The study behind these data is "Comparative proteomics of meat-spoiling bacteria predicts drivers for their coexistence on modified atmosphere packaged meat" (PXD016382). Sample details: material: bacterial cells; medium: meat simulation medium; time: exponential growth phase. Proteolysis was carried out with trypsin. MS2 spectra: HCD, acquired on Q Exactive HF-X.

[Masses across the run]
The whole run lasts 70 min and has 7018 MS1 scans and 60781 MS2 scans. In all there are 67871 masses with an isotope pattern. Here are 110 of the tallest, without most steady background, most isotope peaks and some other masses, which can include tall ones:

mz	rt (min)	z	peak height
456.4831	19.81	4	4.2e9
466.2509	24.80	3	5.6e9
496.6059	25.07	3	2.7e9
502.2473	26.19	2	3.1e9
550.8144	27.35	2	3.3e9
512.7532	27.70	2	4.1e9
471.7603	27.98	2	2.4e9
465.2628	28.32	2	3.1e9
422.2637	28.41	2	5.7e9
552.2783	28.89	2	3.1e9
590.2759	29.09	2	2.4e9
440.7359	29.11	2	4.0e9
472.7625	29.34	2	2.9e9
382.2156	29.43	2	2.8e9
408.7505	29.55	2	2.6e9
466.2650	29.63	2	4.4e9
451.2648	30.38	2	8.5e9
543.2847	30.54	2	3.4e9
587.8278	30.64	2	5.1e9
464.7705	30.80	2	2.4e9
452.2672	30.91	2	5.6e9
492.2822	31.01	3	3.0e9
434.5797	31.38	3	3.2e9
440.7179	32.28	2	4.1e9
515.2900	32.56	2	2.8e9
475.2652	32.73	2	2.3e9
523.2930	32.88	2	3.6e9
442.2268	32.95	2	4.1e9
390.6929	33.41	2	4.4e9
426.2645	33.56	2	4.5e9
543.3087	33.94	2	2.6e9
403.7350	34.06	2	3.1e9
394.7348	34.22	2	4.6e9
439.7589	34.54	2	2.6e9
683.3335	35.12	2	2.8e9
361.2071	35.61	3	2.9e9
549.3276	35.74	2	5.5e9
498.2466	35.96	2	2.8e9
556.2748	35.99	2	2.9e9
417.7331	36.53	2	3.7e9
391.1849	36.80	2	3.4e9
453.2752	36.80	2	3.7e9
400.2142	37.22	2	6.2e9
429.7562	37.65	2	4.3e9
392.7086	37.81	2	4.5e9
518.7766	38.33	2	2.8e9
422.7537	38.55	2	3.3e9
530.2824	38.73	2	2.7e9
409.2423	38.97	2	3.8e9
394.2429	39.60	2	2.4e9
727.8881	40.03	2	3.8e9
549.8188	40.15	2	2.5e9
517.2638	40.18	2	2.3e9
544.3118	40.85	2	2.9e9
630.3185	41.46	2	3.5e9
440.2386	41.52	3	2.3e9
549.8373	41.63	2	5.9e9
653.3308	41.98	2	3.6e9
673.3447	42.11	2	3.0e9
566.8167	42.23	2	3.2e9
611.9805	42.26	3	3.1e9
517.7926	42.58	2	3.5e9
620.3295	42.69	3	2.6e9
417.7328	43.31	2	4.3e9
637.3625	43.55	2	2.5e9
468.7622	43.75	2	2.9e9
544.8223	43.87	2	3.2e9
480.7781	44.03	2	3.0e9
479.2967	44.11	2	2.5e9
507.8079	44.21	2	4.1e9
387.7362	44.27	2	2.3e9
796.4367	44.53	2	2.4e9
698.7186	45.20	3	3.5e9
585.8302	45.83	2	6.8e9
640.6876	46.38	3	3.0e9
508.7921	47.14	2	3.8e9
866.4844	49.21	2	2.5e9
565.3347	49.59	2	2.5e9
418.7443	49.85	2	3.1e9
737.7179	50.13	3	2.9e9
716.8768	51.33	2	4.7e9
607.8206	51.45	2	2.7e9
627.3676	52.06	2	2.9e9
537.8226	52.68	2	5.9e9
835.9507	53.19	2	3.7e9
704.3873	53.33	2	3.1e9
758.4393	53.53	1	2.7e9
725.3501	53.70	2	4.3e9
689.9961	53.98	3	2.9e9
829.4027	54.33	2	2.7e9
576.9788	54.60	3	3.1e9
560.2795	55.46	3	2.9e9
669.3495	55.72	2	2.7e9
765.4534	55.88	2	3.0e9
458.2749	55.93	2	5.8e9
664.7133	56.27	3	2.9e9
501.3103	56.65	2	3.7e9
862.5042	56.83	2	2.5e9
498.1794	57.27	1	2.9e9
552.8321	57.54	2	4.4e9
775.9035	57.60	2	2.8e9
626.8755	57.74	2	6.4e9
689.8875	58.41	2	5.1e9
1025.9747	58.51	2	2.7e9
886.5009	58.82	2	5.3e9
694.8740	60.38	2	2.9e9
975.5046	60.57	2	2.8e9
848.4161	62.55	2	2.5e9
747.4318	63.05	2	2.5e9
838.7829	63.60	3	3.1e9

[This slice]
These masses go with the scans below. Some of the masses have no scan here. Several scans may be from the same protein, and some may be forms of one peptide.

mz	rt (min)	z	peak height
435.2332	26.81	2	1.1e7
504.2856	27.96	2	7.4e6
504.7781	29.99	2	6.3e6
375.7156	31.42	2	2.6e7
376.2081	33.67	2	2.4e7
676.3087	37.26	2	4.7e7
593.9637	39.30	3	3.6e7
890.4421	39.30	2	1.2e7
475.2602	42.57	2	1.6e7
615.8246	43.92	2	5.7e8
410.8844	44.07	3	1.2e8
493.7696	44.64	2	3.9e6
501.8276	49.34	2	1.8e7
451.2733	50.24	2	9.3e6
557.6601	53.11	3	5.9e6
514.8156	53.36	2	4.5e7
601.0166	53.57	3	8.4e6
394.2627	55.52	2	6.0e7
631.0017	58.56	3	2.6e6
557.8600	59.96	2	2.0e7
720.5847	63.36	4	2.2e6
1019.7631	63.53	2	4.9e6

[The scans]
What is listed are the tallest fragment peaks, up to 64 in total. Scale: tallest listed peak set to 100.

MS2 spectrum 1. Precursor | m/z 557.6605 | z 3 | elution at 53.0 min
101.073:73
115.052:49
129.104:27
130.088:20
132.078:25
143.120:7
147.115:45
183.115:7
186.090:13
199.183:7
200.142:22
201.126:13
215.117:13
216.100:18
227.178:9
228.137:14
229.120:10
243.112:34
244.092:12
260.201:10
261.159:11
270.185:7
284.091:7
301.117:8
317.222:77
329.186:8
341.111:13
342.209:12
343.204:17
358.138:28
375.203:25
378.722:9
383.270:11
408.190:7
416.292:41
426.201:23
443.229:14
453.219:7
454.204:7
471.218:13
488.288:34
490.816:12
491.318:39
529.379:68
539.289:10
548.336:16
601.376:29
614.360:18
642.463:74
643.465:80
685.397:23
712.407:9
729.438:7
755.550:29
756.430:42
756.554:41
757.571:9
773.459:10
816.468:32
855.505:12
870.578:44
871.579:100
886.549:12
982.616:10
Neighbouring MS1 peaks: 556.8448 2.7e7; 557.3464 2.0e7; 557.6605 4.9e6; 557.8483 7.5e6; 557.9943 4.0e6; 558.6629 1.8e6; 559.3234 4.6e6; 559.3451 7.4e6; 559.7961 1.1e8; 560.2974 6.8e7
Proposed peptide: KADVSIAAVSQILNNK, firm, 99%
Peak annotations: 101.073 is imm Q | 147.115 is y1 | 756.430 is b8 | 488.288 is y4 | 816.468 is y7 | 601.376 is y5 | 129.104 is y1-H2O | 375.203 is y3 | 685.397 is b7 | 200.142 is b2 | 130.088 is y1-NH3 | 614.360 is b6 | 343.204 is b7²⁺ | 855.505 is b9 | 261.159 is y2 | 378.722 is b8²⁺ | 712.407 is y6-NH3 | 329.186 is int(SQI) | 183.115 is b2-NH3 | 729.438 is y6
Looks chimeric with: GGQDLILVGIK (2+), giving 115.052 is b2 | 243.112 is b3 | 260.201 is y2 | 317.222 is y3 | 358.138 is b4 | 416.292 is y4 | 529.379 is y5 | 642.463 is y6 | 755.550 is y7 | 870.578 is y8

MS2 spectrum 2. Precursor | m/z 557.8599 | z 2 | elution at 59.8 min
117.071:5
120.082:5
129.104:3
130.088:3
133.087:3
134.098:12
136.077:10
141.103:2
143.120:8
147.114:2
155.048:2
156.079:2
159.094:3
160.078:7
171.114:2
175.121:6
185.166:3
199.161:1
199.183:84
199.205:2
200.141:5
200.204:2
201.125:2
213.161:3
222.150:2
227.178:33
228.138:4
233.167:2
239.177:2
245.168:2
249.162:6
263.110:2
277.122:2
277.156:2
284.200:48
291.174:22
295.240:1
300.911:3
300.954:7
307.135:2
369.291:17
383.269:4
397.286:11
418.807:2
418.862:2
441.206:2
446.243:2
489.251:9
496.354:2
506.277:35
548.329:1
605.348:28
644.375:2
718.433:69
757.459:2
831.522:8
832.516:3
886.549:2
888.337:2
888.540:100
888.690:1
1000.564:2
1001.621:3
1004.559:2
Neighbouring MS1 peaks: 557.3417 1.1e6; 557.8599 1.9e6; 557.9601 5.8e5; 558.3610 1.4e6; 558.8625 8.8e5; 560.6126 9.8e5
Proposed peptide: LIGIIVPSFR, firm, 98%
Peak annotations: 888.540 is y8 | 199.183 is a2 | 718.433 is y6 | 284.200 is b3 | 506.277 is y4 | 227.178 is b2 | 605.348 is y5 | 369.291 is a4 | 397.286 is b4 | 489.251 is y4-NH3 | 831.522 is y7 | 143.120 is int(IG-CO) | 175.121 is y1 | 120.082 is imm F | 383.269 is int(GIIV) | 185.166 is int(IV-CO) | 1001.621 is y9 | 213.161 is int(IV) | 171.114 is int(IG)

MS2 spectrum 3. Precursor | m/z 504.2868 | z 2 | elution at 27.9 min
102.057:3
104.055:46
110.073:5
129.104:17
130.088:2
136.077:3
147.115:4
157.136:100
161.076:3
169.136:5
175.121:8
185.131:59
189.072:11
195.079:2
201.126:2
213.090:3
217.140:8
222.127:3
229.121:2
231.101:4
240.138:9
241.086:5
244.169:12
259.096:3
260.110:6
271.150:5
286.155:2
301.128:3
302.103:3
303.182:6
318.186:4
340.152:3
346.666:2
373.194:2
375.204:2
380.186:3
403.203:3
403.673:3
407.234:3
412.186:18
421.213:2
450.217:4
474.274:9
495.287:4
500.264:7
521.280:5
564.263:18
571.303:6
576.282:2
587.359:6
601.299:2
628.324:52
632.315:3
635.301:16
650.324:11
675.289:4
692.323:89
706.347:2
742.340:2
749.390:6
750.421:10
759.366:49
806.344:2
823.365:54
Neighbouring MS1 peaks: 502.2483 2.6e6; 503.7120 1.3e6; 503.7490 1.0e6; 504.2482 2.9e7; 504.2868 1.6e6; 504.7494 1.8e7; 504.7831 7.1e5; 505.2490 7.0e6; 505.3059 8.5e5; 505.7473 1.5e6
Proposed peptide: EKYLGVNGK, fair, 70%
Peak annotations: 129.104 is y1-H2O | 750.421 is y7 | 474.274 is y5 | 240.138 is b2-H2O | 587.359 is y6 | 147.115 is y1 | 495.287 is p-H2O²⁺ | 136.077 is imm Y | 102.057 is a1 | 403.203 is b3-H2O | 421.213 is b3 | 130.088 is y1-NH3

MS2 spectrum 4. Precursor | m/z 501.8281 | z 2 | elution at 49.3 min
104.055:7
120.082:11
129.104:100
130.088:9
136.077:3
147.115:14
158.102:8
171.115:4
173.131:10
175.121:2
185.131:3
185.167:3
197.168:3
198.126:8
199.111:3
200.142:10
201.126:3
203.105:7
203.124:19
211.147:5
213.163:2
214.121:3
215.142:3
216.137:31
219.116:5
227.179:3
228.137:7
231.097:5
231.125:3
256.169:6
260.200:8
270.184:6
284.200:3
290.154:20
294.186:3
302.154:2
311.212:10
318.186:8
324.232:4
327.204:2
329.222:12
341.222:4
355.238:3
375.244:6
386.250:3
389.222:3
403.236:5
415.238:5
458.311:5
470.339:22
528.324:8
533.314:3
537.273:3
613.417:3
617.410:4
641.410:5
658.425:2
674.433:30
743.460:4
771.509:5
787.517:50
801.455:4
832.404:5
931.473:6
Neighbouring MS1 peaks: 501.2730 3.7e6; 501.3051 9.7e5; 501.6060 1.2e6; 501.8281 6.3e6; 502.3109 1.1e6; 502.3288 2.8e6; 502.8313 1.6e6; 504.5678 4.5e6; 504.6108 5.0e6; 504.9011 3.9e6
Proposed peptide: SKLGFPLLK, firm, 99%
Peak annotations: 129.104 is y1-H2O | 787.517 is y7 | 216.137 is b2 | 674.433 is y6 | 470.339 is y4 | 147.115 is y1 | 329.222 is b3 | 120.082 is imm F | 311.212 is b3-H2O | 130.088 is y1-NH3 | 260.200 is y2 | 318.186 is int(LGF) | 198.126 is b2-H2O | 458.311 is y8²⁺ | 415.238 is int(LGFP) | 617.410 is y5 | 324.232 is int(PLL) | 743.460 is b7 | 533.314 is b5 | 199.111 is b2-NH3 | 302.154 is int(GFP)

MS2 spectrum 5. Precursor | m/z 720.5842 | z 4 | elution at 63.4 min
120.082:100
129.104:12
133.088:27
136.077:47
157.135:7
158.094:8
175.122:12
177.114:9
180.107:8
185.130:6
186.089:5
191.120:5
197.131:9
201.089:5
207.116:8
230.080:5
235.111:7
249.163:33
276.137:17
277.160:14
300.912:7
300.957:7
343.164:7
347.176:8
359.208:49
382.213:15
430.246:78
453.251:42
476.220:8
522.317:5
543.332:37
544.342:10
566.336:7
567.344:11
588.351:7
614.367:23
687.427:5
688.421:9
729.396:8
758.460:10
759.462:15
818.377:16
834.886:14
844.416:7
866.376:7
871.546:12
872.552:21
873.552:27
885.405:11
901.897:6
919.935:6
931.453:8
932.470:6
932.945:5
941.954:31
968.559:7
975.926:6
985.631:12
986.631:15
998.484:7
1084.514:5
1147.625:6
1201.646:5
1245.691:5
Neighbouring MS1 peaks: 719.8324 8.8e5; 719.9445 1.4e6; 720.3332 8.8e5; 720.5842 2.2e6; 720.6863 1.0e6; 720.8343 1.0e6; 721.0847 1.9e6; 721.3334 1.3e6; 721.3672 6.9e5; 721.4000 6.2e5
Proposed peptide: no confident match

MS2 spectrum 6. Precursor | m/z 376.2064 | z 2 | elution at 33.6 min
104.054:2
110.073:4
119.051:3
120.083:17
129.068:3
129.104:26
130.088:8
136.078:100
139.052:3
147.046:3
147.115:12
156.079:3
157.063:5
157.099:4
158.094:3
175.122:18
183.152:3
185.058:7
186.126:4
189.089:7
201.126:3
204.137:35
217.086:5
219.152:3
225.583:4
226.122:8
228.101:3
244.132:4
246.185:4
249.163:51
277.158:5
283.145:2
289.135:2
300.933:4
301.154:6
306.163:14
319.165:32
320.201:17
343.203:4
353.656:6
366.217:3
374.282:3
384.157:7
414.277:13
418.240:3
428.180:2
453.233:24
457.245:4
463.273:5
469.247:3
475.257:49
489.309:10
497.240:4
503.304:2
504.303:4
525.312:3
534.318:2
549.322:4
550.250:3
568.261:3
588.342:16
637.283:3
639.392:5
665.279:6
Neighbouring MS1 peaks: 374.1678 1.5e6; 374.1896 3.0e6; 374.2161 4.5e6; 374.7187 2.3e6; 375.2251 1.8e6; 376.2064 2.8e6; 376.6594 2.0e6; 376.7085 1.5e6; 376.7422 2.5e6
Proposed peptide: YLGVN(+0.98)GK, firm, 99%
Peak annotations: 136.078 is imm Y | 249.163 is a2 | 475.257 is y5 | 204.137 is y2 | 319.165 is y3 | 129.104 is y1-H2O | 588.342 is y6 | 147.115 is y1 | 130.088 is y1-NH3 | 301.154 is y3-H2O | 277.158 is b2 | 186.126 is y2-H2O | 157.099 is int(GV)

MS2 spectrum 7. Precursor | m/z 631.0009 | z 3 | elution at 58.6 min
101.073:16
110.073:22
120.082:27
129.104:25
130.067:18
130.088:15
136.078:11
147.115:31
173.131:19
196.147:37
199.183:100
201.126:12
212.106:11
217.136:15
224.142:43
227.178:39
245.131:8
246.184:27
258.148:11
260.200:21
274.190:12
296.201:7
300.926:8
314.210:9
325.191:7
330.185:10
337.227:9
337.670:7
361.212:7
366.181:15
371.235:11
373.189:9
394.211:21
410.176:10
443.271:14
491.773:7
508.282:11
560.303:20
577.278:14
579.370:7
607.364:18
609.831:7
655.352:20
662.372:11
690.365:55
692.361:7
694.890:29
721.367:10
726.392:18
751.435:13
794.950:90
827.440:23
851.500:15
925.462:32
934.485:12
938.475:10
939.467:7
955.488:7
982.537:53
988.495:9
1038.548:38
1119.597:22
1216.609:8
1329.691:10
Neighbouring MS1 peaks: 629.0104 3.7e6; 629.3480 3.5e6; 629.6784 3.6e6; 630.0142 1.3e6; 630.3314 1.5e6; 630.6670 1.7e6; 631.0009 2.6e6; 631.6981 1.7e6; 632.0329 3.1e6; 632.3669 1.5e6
Proposed peptide: LDHPNLPFQTAFFDVK isolated at M+2, firm, 99%
Peak annotations: 690.365 is b6 | 147.115 is y1 | 120.082 is imm F | 246.184 is y2 | 129.104 is y1-H2O | 827.440 is y7 | 110.073 is imm H | 394.211 is b7²⁺ | 655.352 is y5 | 726.392 is y6 | 101.073 is imm Q | 130.088 is y1-NH3 | 366.181 is b3 | 577.278 is b5 | 201.126 is a2 | 934.485 is b8 | 508.282 is y4 | 662.372 is a6 | 410.176 is int(FFD) | 938.475 is y8-NH3 | 373.189 is int(PFQ) | 361.212 is y3 | 325.191 is int(PNL)

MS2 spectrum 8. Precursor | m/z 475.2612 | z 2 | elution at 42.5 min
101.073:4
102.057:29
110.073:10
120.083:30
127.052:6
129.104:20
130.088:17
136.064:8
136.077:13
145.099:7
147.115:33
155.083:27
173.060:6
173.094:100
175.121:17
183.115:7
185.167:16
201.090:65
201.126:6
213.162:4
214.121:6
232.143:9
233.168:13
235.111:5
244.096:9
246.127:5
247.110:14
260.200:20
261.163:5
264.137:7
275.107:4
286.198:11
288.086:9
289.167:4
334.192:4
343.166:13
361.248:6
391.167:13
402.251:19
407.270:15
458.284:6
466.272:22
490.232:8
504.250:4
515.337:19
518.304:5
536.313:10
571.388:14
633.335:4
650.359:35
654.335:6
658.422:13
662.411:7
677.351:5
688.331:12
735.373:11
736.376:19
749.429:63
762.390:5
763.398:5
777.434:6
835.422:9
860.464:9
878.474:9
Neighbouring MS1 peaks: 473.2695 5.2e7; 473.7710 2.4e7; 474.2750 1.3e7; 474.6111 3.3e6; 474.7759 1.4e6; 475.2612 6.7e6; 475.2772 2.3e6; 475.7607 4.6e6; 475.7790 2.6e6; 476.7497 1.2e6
Proposed peptide: AEVNEFLK, firm, 99%
Peak annotations: 173.094 is a2 | 201.090 is b2 | 749.429 is y6 | 650.359 is y5 | 147.115 is y1 | 120.083 is imm F | 102.057 is imm E | 260.200 is y2 | 129.104 is y1-H2O | 130.088 is y1-NH3 | 407.270 is y3 | 233.168 is int(FL-CO) | 343.166 is int(EVN) | 391.167 is int(NEF) | 536.313 is y4 | 878.474 is y7 | 860.464 is y7-H2O | 244.096 is int(NE) | 490.232 is int(VNEF) | 214.121 is int(VN) | 518.304 is y4-H2O | 261.163 is int(FL) | 504.250 is int(NEFL) | 633.335 is y5-NH3
Looks chimeric with: GDDFIINR (2+), giving 173.060 is b2 | 175.121 is y1 | 288.086 is b3 | 289.167 is y2 | 402.251 is y3 | 515.337 is y4 | 662.411 is y5 | 777.434 is y6

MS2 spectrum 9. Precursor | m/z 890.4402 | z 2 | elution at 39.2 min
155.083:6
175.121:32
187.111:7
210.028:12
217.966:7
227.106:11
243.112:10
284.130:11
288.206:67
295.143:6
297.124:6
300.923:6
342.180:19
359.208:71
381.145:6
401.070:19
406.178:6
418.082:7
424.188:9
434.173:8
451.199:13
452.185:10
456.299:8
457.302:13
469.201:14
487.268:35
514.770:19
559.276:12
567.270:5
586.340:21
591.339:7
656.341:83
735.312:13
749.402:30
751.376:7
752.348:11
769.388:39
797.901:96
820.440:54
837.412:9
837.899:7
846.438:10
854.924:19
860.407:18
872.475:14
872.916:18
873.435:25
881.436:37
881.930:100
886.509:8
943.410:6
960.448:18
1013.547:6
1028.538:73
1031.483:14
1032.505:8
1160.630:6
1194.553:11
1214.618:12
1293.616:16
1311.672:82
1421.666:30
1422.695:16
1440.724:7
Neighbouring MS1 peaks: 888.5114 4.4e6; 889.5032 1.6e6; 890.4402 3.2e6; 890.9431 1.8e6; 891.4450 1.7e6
Proposed peptide: ANGPEPWHAAYVQPSR, firm, 99%
Peak annotations: 881.930 is p-NH3²⁺ | 797.901 is y14²⁺ | 656.341 is y11²⁺ | 1311.672 is y11 | 1028.538 is y9 | 359.208 is y3 | 820.440 is y7 | 769.388 is y13²⁺ | 881.436 is p-H2O²⁺ | 487.268 is y4 | 175.121 is y1 | 749.402 is y6 | 1421.666 is b13 | 586.340 is y5 | 514.770 is y9²⁺ | 854.924 is y15²⁺ | 342.180 is y3-NH3 | 960.448 is b9 | 1422.695 is y12-H2O | 1293.616 is b12 | 1031.483 is b10 | 451.199 is b5-H2O | 735.312 is b7-NH3 | 1214.618 is y10 | 752.348 is b7 | 227.106 is int(PE) | 1194.553 is b11 | 284.130 is int(GPE) | 243.112 is b3 | 452.185 is b5-NH3 | 1440.724 is y12 | 943.410 is b9-NH3 | 155.083 is int(GP)

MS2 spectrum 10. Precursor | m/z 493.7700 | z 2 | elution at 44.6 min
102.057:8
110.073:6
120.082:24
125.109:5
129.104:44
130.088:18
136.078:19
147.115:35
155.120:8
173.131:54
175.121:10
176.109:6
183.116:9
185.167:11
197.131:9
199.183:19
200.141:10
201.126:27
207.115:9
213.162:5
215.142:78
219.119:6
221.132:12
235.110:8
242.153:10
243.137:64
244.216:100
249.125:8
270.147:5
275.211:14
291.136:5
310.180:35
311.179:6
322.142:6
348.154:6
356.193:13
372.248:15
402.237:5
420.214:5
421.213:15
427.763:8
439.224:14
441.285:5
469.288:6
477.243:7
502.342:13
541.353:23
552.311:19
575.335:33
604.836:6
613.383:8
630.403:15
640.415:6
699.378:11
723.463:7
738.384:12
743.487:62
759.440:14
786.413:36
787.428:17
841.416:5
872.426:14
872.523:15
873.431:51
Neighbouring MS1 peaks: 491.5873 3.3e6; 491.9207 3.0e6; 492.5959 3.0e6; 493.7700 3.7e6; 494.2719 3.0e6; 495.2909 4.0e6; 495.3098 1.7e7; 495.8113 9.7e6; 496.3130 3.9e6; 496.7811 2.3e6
Proposed peptide: LSSFIEYK, tentative, 50%; or ISSFIEYK, tentative, 50%
Peak annotations under the best match: 173.131 is a2 | 129.104 is y1-H2O | 786.413 is y6 | 147.115 is y1 | 310.180 is y2 | 201.126 is b2 | 120.082 is imm F | 136.078 is imm Y | 552.311 is y4 | 130.088 is y1-NH3 | 421.213 is y3-H2O | 439.224 is y3 | 699.378 is y5 | 183.116 is b2-H2O | 102.057 is imm E | 477.243 is int(SFIE) | 322.142 is int(SSF) | 270.147 is b3-H2O

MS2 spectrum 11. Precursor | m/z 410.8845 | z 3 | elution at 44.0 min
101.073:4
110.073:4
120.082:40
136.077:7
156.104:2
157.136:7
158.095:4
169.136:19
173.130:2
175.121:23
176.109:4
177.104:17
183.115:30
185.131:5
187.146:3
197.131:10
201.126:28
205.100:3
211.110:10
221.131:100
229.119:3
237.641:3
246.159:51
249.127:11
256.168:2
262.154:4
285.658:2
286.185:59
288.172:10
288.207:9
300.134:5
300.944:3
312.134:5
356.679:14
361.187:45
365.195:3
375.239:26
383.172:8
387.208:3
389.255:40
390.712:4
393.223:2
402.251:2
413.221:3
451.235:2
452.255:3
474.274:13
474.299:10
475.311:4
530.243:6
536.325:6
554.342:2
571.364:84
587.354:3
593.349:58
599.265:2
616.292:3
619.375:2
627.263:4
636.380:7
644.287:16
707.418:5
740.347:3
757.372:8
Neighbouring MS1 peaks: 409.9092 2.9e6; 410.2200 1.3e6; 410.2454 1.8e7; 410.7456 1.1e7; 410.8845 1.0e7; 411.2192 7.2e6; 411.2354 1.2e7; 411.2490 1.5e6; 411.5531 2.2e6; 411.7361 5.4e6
Proposed peptide: SSHAFNLLDAR, firm, 99%
Peak annotations: 246.159 is y2 | 361.187 is y3 | 120.082 is imm F | 175.121 is y1 | 644.287 is b6 | 474.274 is y4 | 757.372 is b7 | 383.172 is b4 | 530.243 is b5 | 312.134 is b3 | 158.095 is y1-NH3 | 627.263 is b6-NH3 | 110.073 is imm H | 587.354 is y5 | 740.347 is b7-NH3 | 237.641 is y4²⁺ | 616.292 is a6
Looks chimeric with: LAAIFASK (2+), giving 185.131 is b2 | 256.168 is b3 | 452.255 is y4 | 636.380 is y6 | 707.418 is y7

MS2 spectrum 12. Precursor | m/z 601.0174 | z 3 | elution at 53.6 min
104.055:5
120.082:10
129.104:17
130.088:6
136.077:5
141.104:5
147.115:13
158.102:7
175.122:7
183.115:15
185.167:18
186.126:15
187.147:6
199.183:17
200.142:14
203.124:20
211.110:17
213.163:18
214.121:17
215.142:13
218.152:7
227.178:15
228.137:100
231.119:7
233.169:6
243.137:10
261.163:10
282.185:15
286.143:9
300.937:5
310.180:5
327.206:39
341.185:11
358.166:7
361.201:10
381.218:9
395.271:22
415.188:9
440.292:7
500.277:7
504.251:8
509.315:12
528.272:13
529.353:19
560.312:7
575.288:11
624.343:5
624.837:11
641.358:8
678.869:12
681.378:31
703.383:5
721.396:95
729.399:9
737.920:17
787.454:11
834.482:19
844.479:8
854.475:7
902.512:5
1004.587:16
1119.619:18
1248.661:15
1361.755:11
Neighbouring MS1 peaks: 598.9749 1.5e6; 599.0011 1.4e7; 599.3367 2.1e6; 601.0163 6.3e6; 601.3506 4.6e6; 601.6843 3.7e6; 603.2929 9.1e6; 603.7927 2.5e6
Proposed peptide: unassigned

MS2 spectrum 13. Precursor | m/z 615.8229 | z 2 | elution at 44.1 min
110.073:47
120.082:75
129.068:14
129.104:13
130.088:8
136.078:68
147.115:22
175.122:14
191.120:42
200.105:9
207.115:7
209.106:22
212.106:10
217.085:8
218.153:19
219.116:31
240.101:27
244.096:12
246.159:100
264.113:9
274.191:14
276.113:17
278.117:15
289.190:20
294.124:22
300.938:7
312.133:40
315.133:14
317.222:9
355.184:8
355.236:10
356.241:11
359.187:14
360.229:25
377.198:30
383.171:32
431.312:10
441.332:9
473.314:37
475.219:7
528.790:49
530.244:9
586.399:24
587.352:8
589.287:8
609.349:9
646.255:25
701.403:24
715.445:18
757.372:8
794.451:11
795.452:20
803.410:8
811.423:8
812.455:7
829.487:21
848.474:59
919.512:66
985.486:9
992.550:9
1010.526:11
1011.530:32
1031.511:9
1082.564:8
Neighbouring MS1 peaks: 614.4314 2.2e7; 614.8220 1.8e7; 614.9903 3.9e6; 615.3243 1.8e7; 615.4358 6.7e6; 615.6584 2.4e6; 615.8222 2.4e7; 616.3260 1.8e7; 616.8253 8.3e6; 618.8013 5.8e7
Same neutral mass as scan 11, at another charge and at about the same time. The peaks in common include scan 11's b3, b4, b5, b7, y1 and y2.
Proposed peptide: SSHAFNLLDAR, firm, 99%
Peak annotations: 246.159 is y2 | 120.082 is imm F | 919.512 is y8 | 848.474 is y7 | 528.790 is y9²⁺ | 110.073 is imm H | 191.120 is int(AF-CO) | 312.133 is b3 | 383.171 is b4 | 219.116 is int(AF) | 701.403 is y6 | 209.106 is int(HA) | 294.124 is b3-H2O | 175.122 is y1 | 530.244 is b5 | 985.486 is b9 | 757.372 is b7

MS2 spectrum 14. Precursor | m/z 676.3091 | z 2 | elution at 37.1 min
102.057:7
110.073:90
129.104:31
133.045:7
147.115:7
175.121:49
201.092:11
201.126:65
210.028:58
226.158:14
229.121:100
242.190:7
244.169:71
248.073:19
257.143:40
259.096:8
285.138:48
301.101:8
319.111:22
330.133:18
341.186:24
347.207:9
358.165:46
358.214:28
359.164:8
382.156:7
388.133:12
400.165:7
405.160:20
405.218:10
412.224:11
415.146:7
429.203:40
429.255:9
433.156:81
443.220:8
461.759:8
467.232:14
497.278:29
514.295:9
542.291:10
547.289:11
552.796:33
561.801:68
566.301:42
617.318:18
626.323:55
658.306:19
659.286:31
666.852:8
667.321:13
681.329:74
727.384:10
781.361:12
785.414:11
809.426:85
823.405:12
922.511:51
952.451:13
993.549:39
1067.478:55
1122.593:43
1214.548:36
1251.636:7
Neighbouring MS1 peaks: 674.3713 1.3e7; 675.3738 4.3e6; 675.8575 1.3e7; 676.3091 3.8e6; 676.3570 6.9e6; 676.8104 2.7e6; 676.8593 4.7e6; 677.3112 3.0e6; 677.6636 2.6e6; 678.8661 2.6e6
Proposed peptide: HFDEFEAEATR, firm, 99%
Peak annotations: 110.073 is imm H | 1067.478 is y9 | 175.121 is y1 | 285.138 is b2 | 257.143 is a2 | 1214.548 is y10 | 330.133 is int(EAE) | 952.451 is y8 | 823.405 is y7 | 547.289 is y5 | 347.207 is y3 | 400.165 is b3 | 382.156 is b3-H2O | 102.057 is imm E
Looks chimeric with: VEEALKDVYER (2+), giving 229.121 is b2 | 358.165 is b3 | 429.203 is b4 | 467.232 is y3 | 542.291 is b5 | 566.301 is y4 | 681.329 is y5 | 785.414 is b7 | 809.426 is y6 | 922.511 is y7 | 993.549 is y8 | 1122.593 is y9 | 1251.636 is y10

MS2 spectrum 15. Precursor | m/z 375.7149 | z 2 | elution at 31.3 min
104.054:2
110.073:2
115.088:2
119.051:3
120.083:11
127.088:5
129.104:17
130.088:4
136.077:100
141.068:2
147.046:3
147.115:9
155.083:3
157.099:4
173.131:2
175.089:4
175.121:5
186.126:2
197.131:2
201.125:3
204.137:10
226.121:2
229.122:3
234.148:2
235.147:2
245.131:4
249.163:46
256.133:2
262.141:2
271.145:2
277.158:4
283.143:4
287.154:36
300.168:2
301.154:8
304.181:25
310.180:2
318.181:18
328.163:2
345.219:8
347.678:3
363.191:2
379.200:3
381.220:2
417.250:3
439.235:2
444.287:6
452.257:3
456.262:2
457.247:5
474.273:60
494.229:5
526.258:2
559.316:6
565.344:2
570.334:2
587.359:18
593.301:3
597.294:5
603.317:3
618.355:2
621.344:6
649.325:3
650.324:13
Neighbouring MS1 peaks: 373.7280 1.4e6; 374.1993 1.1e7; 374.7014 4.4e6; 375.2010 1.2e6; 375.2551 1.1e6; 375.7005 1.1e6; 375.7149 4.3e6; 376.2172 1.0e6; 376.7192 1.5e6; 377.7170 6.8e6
Against scan 6, the neutral mass is about 0.98 Da lighter. Recurring here: scan 6's b2, y1 and y2. Shifted by that mass: scan 6's y3 to 318.181, y5 to 474.273, y6 to 587.359.
Proposed peptide: YLGVNGK, firm, 99%
Peak annotations: 136.077 is imm Y | 474.273 is y5 | 249.163 is a2 | 318.181 is y3 | 587.359 is y6 | 129.104 is y1-H2O | 204.137 is y2 | 147.115 is y1 | 301.154 is y3-NH3 | 457.247 is y5-NH3 | 277.158 is b2 | 157.099 is int(GV) | 130.088 is y1-NH3 | 417.250 is y4 | 328.163 is int(GVNG) | 271.145 is int(GVN) | 186.126 is y2-H2O | 300.168 is y3-H2O | 570.334 is y6-NH3

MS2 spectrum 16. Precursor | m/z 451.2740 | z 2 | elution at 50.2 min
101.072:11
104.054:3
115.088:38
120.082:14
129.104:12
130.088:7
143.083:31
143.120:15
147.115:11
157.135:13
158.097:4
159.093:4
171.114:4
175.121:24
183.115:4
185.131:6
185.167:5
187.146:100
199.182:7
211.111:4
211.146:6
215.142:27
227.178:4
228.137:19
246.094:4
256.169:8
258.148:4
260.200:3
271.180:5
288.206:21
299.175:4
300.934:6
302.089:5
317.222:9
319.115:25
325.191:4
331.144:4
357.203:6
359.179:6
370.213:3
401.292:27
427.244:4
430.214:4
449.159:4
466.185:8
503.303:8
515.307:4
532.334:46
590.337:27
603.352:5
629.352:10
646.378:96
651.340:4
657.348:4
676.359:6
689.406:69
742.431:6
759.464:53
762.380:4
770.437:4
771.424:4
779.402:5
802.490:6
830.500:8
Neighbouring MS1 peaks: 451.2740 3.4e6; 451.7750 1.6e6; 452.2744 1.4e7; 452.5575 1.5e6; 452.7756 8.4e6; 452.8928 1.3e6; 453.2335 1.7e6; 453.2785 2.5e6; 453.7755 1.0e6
Proposed peptide: AALNMILR, firm, 99%
Peak annotations: 646.378 is y5 | 759.464 is y6 | 532.334 is y4 | 115.088 is a2 | 143.083 is b2 | 401.292 is y3 | 175.121 is y1 | 288.206 is y2 | 228.137 is int(LN) | 157.135 is int(AL-CO) | 629.352 is y5-NH3 | 830.500 is y7 | 256.169 is b3 | 199.182 is int(IL-CO) | 185.131 is int(AL) | 742.431 is y6-NH3 | 359.179 is int(LNM) | 271.180 is y2-NH3 | 430.214 is int(ALNM) | 515.307 is y4-NH3 | 158.097 is y1-NH3 | 299.175 is int(ALN) | 227.178 is int(IL) | 246.094 is int(NM) | 104.054 is imm M | 370.213 is b4

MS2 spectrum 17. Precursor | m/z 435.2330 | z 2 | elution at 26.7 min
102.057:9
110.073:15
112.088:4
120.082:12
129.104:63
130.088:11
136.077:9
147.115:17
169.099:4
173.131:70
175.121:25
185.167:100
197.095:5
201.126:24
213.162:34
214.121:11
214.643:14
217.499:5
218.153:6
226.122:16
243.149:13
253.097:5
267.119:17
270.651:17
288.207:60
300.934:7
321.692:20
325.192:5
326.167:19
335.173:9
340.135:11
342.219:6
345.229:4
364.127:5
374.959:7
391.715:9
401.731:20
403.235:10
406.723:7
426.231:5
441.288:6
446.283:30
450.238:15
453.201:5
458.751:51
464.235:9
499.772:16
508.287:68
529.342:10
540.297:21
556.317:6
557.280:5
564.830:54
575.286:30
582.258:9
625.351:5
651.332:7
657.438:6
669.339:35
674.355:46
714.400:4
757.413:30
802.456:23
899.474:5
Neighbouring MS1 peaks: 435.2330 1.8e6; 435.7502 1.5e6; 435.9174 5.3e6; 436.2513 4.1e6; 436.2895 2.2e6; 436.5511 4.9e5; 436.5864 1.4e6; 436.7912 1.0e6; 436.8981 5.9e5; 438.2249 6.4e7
Proposed peptide: SLEHDIR, firm, 99%
Peak annotations: 173.131 is a2 | 288.207 is y2 | 669.339 is y5 | 175.121 is y1 | 201.126 is b2 | 540.297 is y4 | 326.167 is y5-H2O²⁺ | 270.651 is y4²⁺ | 110.073 is imm H | 403.235 is y3 | 582.258 is b5 | 335.173 is y5²⁺ | 391.715 is y6²⁺ | 102.057 is imm E | 651.332 is y5-H2O | 426.231 is p-H2O²⁺ | 112.088 is imm R-NH3

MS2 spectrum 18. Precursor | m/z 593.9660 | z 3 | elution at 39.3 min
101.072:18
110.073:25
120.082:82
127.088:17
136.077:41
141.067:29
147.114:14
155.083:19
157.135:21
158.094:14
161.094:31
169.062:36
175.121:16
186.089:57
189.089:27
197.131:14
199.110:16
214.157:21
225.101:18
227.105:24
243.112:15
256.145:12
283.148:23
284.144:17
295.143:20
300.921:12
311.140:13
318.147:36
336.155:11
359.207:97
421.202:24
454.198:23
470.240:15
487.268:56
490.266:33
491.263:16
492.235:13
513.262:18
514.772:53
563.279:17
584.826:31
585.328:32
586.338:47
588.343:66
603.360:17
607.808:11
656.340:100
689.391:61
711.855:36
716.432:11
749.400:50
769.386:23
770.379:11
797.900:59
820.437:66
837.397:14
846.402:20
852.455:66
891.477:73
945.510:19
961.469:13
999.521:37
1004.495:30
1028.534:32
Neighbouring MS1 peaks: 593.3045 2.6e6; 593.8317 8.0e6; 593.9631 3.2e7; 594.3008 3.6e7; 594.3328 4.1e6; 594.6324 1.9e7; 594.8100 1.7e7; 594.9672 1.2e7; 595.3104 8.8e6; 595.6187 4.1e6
The same neutral mass as scan 9, in a different charge state and at about the same time. Recurring here: scan 9's y5, y6, y7, y9, y9²⁺, y11²⁺, y13²⁺ and y14²⁺.
Proposed peptide: ANGPEPWHAAYVQPSR, firm, 99%
Peak annotations: 656.340 is y11²⁺ | 359.207 is y3 | 891.477 is y8 | 820.437 is y7 | 797.900 is y14²⁺ | 186.089 is b2 | 487.268 is y4 | 514.772 is y9²⁺ | 749.400 is y6 | 586.338 is y5 | 136.077 is imm Y | 711.855 is y12-H2O²⁺ | 169.062 is b2-NH3 | 1028.534 is y9 | 110.073 is imm H | 227.105 is int(PE) | 421.202 is int(PWH) | 769.386 is y13²⁺ | 846.402 is y15-NH3²⁺ | 155.083 is int(GP) | 101.072 is imm Q | 513.262 is y13³⁺ | 225.101 is b3-H2O | 127.088 is int(GP-CO) | 284.144 is int(PW) | 563.279 is int(PWHAA) | 175.121 is y1 | 199.110 is int(PE-CO) | 243.112 is b3 | 470.240 is y4-NH3 | 158.094 is a2 | 256.145 is int(PW-CO) | 607.808 is y10²⁺
Looks chimeric with: TSFYTPTSGVK (2+), giving 147.114 is y1 | 189.089 is b2 | 588.343 is y6 | 689.391 is y7 | 852.455 is y8 | 999.521 is y9

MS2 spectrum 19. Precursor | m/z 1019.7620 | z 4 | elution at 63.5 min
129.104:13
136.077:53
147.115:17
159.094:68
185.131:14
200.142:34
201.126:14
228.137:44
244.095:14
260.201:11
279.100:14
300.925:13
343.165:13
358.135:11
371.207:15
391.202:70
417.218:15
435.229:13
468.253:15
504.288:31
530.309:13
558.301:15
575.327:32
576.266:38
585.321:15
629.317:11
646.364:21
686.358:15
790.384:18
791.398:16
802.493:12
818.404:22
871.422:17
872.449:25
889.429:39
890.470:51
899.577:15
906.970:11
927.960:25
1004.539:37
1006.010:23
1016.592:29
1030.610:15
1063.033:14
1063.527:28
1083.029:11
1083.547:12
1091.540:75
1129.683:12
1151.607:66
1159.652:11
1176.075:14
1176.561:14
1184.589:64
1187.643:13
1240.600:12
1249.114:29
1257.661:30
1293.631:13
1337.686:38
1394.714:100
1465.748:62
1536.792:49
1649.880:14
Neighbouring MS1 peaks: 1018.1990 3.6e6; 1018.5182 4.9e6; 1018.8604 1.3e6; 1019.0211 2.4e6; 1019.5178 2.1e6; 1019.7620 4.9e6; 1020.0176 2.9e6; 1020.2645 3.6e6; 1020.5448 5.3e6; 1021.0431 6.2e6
Proposed peptide: LASYIQDVPTVYDLEWGNGVLYGDIFKEPEYEHSK isolated at M+1, good, 90%
Peak annotations: 1091.540 is y19²⁺ | 159.094 is imm W | 1184.589 is y20²⁺ | 1465.748 is b13 | 136.077 is imm Y | 890.470 is b8 | 889.429 is y7 | 504.288 is int(DIFK) | 1249.114 is y21²⁺ | 1063.527 is y18²⁺ 13C | 872.449 is b8-H2O | 927.960 is y15²⁺ | 1006.010 is y17²⁺ | 871.422 is y14²⁺ | 147.115 is y1 | 791.398 is b7 | 371.207 is y3 | 417.218 is b4-H2O | 1176.075 is y20-NH3²⁺ | 1176.561 is y30³⁺ | 185.131 is b2 | 1063.033 is y18²⁺ | 435.229 is b4 | 1187.643 is b11 | 1293.631 is y10 | 530.309 is b5-H2O | 129.104 is y1-H2O | 343.165 is int(QDV) | 1240.600 is y21-NH3²⁺ | 1083.029 is y19-NH3²⁺ | 1159.652 is a11

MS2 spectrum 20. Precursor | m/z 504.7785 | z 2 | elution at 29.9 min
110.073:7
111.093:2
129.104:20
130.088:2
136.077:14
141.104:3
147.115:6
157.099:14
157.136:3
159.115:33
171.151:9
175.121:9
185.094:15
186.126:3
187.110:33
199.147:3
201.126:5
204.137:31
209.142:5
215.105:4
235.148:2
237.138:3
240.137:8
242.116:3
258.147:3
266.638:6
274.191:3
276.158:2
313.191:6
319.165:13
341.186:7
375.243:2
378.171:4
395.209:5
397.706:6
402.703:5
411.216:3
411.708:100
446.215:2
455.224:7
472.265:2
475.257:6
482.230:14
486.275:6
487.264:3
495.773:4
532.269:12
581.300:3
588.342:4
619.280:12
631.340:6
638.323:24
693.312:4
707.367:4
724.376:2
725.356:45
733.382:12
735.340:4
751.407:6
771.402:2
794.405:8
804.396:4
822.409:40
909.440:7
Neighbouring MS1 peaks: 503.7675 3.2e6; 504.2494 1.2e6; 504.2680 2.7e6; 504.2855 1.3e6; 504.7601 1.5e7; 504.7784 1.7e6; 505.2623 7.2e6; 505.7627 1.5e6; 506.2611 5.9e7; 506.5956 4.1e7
Against scan 6, this peptide measures about 257.14 Da heavier. Recurring here: scan 6's y1, y2, y3, y5 and y6.
Proposed peptide: EKYLGVN(+0.98)GK, firm, 99%
Peak annotations: 187.110 is y2-NH3 | 204.137 is y2 | 129.104 is y1-H2O | 136.077 is imm Y | 319.165 is y3 | 240.137 is b2-H2O | 751.407 is y7 | 475.257 is y5 | 147.115 is y1 | 588.342 is y6 | 495.773 is p-H2O²⁺ | 186.126 is y2-H2O | 258.147 is b2 | 130.088 is y1-NH3

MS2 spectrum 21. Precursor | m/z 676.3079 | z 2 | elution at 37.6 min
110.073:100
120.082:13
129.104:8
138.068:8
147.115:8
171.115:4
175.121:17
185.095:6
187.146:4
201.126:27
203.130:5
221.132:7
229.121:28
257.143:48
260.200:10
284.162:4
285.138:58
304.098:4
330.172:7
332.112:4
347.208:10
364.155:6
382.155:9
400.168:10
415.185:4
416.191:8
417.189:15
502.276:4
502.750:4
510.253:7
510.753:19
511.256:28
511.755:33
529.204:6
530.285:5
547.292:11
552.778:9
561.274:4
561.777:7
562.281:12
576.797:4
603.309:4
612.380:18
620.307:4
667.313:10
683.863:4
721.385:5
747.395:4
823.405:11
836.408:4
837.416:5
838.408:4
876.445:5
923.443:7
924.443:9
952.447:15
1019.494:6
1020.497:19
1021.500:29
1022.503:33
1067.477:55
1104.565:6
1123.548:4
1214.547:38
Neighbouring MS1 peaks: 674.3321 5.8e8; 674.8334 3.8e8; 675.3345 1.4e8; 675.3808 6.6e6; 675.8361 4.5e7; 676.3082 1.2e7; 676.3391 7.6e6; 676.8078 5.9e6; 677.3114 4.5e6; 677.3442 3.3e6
Same precursor as scan 14 and at about the same time. Recurring here: scan 14's b3, y1, y3, y5, y7, y8, y9 and y10.
Proposed peptide: HFDEFEAEATR, firm, 99%
Peak annotations: 110.073 is imm H | 285.138 is b2 | 1067.477 is y9 | 257.143 is a2 | 1214.547 is y10 | 175.121 is y1 | 952.447 is y8 | 120.082 is imm F | 823.405 is y7 | 547.292 is y5 | 347.208 is y3 | 400.168 is b3 | 382.155 is b3-H2O

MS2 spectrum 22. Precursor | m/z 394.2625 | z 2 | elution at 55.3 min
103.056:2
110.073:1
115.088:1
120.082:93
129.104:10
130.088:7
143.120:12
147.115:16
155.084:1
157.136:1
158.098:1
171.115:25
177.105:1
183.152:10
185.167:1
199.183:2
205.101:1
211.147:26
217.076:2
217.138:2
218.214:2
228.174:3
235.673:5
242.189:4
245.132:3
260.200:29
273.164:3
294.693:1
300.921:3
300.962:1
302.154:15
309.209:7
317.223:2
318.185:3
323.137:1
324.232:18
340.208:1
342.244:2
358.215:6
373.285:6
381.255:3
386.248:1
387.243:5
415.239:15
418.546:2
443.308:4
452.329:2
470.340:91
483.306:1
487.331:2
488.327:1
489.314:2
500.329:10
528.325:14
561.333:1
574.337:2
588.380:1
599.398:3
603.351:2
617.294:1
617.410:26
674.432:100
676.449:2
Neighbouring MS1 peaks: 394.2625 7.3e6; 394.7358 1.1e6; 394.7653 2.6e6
Compared with scan 4, the neutral mass is about 215.13 Da lighter. Shared peaks include that scan's y1, y2, y4, y5 and y6. Shifted by that mass: that scan's b5 to 318.185 (b3 here), b7 to 528.325 (b5 here).
Proposed peptide: LGFPLLK, firm, 99%
Peak annotations: 674.432 is y6 | 120.082 is imm F | 470.340 is y4 | 260.200 is y2 | 617.410 is y5 | 211.147 is int(PL) | 171.115 is b2 | 324.232 is int(PLL) | 147.115 is y1 | 415.239 is b4 | 302.154 is int(GFP) | 528.325 is b5 | 143.120 is a2 | 183.152 is int(PL-CO) | 129.104 is y1-H2O | 500.329 is a5 | 130.088 is y1-NH3 | 309.209 is y5²⁺ | 373.285 is y3 | 358.215 is int(FPL) | 235.673 is y4²⁺ | 387.243 is a4 | 242.189 is y2-H2O | 245.132 is int(FP) | 318.185 is b3 | 217.138 is int(FP-CO) | 452.329 is y4-H2O | 177.105 is int(GF-CO) | 205.101 is int(GF)

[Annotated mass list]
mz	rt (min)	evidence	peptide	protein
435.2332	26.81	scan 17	SLEHDIR	glyQ
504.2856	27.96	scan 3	EKYLGVNGK (uncertain)	glyQ, if the peptide is right
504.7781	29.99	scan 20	EKYLGVN(+0.98)GK	glyQ
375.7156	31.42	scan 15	YLGVNGK	glyQ
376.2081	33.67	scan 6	YLGVN(+0.98)GK	glyQ
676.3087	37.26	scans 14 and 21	HFDEFEAEATR	glyQ
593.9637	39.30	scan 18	ANGPEPWHAAYVQPSR	glyQ
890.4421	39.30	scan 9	ANGPEPWHAAYVQPSR	glyQ
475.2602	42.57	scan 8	AEVNEFLK	LacI family DNA-binding transcriptional regulator (A0AB35FYU2)
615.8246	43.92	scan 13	SSHAFNLLDAR	glyQ
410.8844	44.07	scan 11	SSHAFNLLDAR	glyQ
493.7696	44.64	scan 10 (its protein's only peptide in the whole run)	LSSFIEYK (I or L uncertain)	MFS transporter (A0AB35FWF7) (rests on one peptide)
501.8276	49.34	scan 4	SKLGFPLLK	glyQ
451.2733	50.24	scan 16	AALNMILR	LacI family DNA-binding transcriptional regulator (A0AB35FYU2)
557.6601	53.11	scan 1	KADVSIAAVSQILNNK	LacI family DNA-binding transcriptional regulator (A0AB35FYU2)
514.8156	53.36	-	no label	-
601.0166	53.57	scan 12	no label	-
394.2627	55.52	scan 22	LGFPLLK	glyQ
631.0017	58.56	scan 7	LDHPNLPFQTAFFDVK isolated at M+2	LacI family DNA-binding transcriptional regulator (A0AB35FYU2)
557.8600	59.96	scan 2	LIGIIVPSFR	LacI family DNA-binding transcriptional regulator (A0AB35FYU2)
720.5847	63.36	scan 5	no label	-
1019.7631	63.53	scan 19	LASYIQDVPTVYDLEWGNGVLYGDIFKEPEYEHSK isolated at M+1	glyQ

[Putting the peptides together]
- Scans 1, 2, 7, 8 and 16: 5 peptides of LacI family DNA-binding transcriptional regulator (KII88_04170, A0AB35FYU2). These scans cover residues 12-27, 64-73, 129-136, 295-302 and 304-319 of its 330 residues.
- Scans 4, 6, 9, 11, 13, 14, 15, 17, 18, 19, 20, 21 and 22: 9 peptides of Glycine--tRNA ligase alpha subunit (glyQ, A0ABS7V3V8). These scans cover residues 47-62, 108-114, 169-203, 217-227, 244-254, 285-293 and 299-307 of its 314 residues. Scan 3 may belong here too.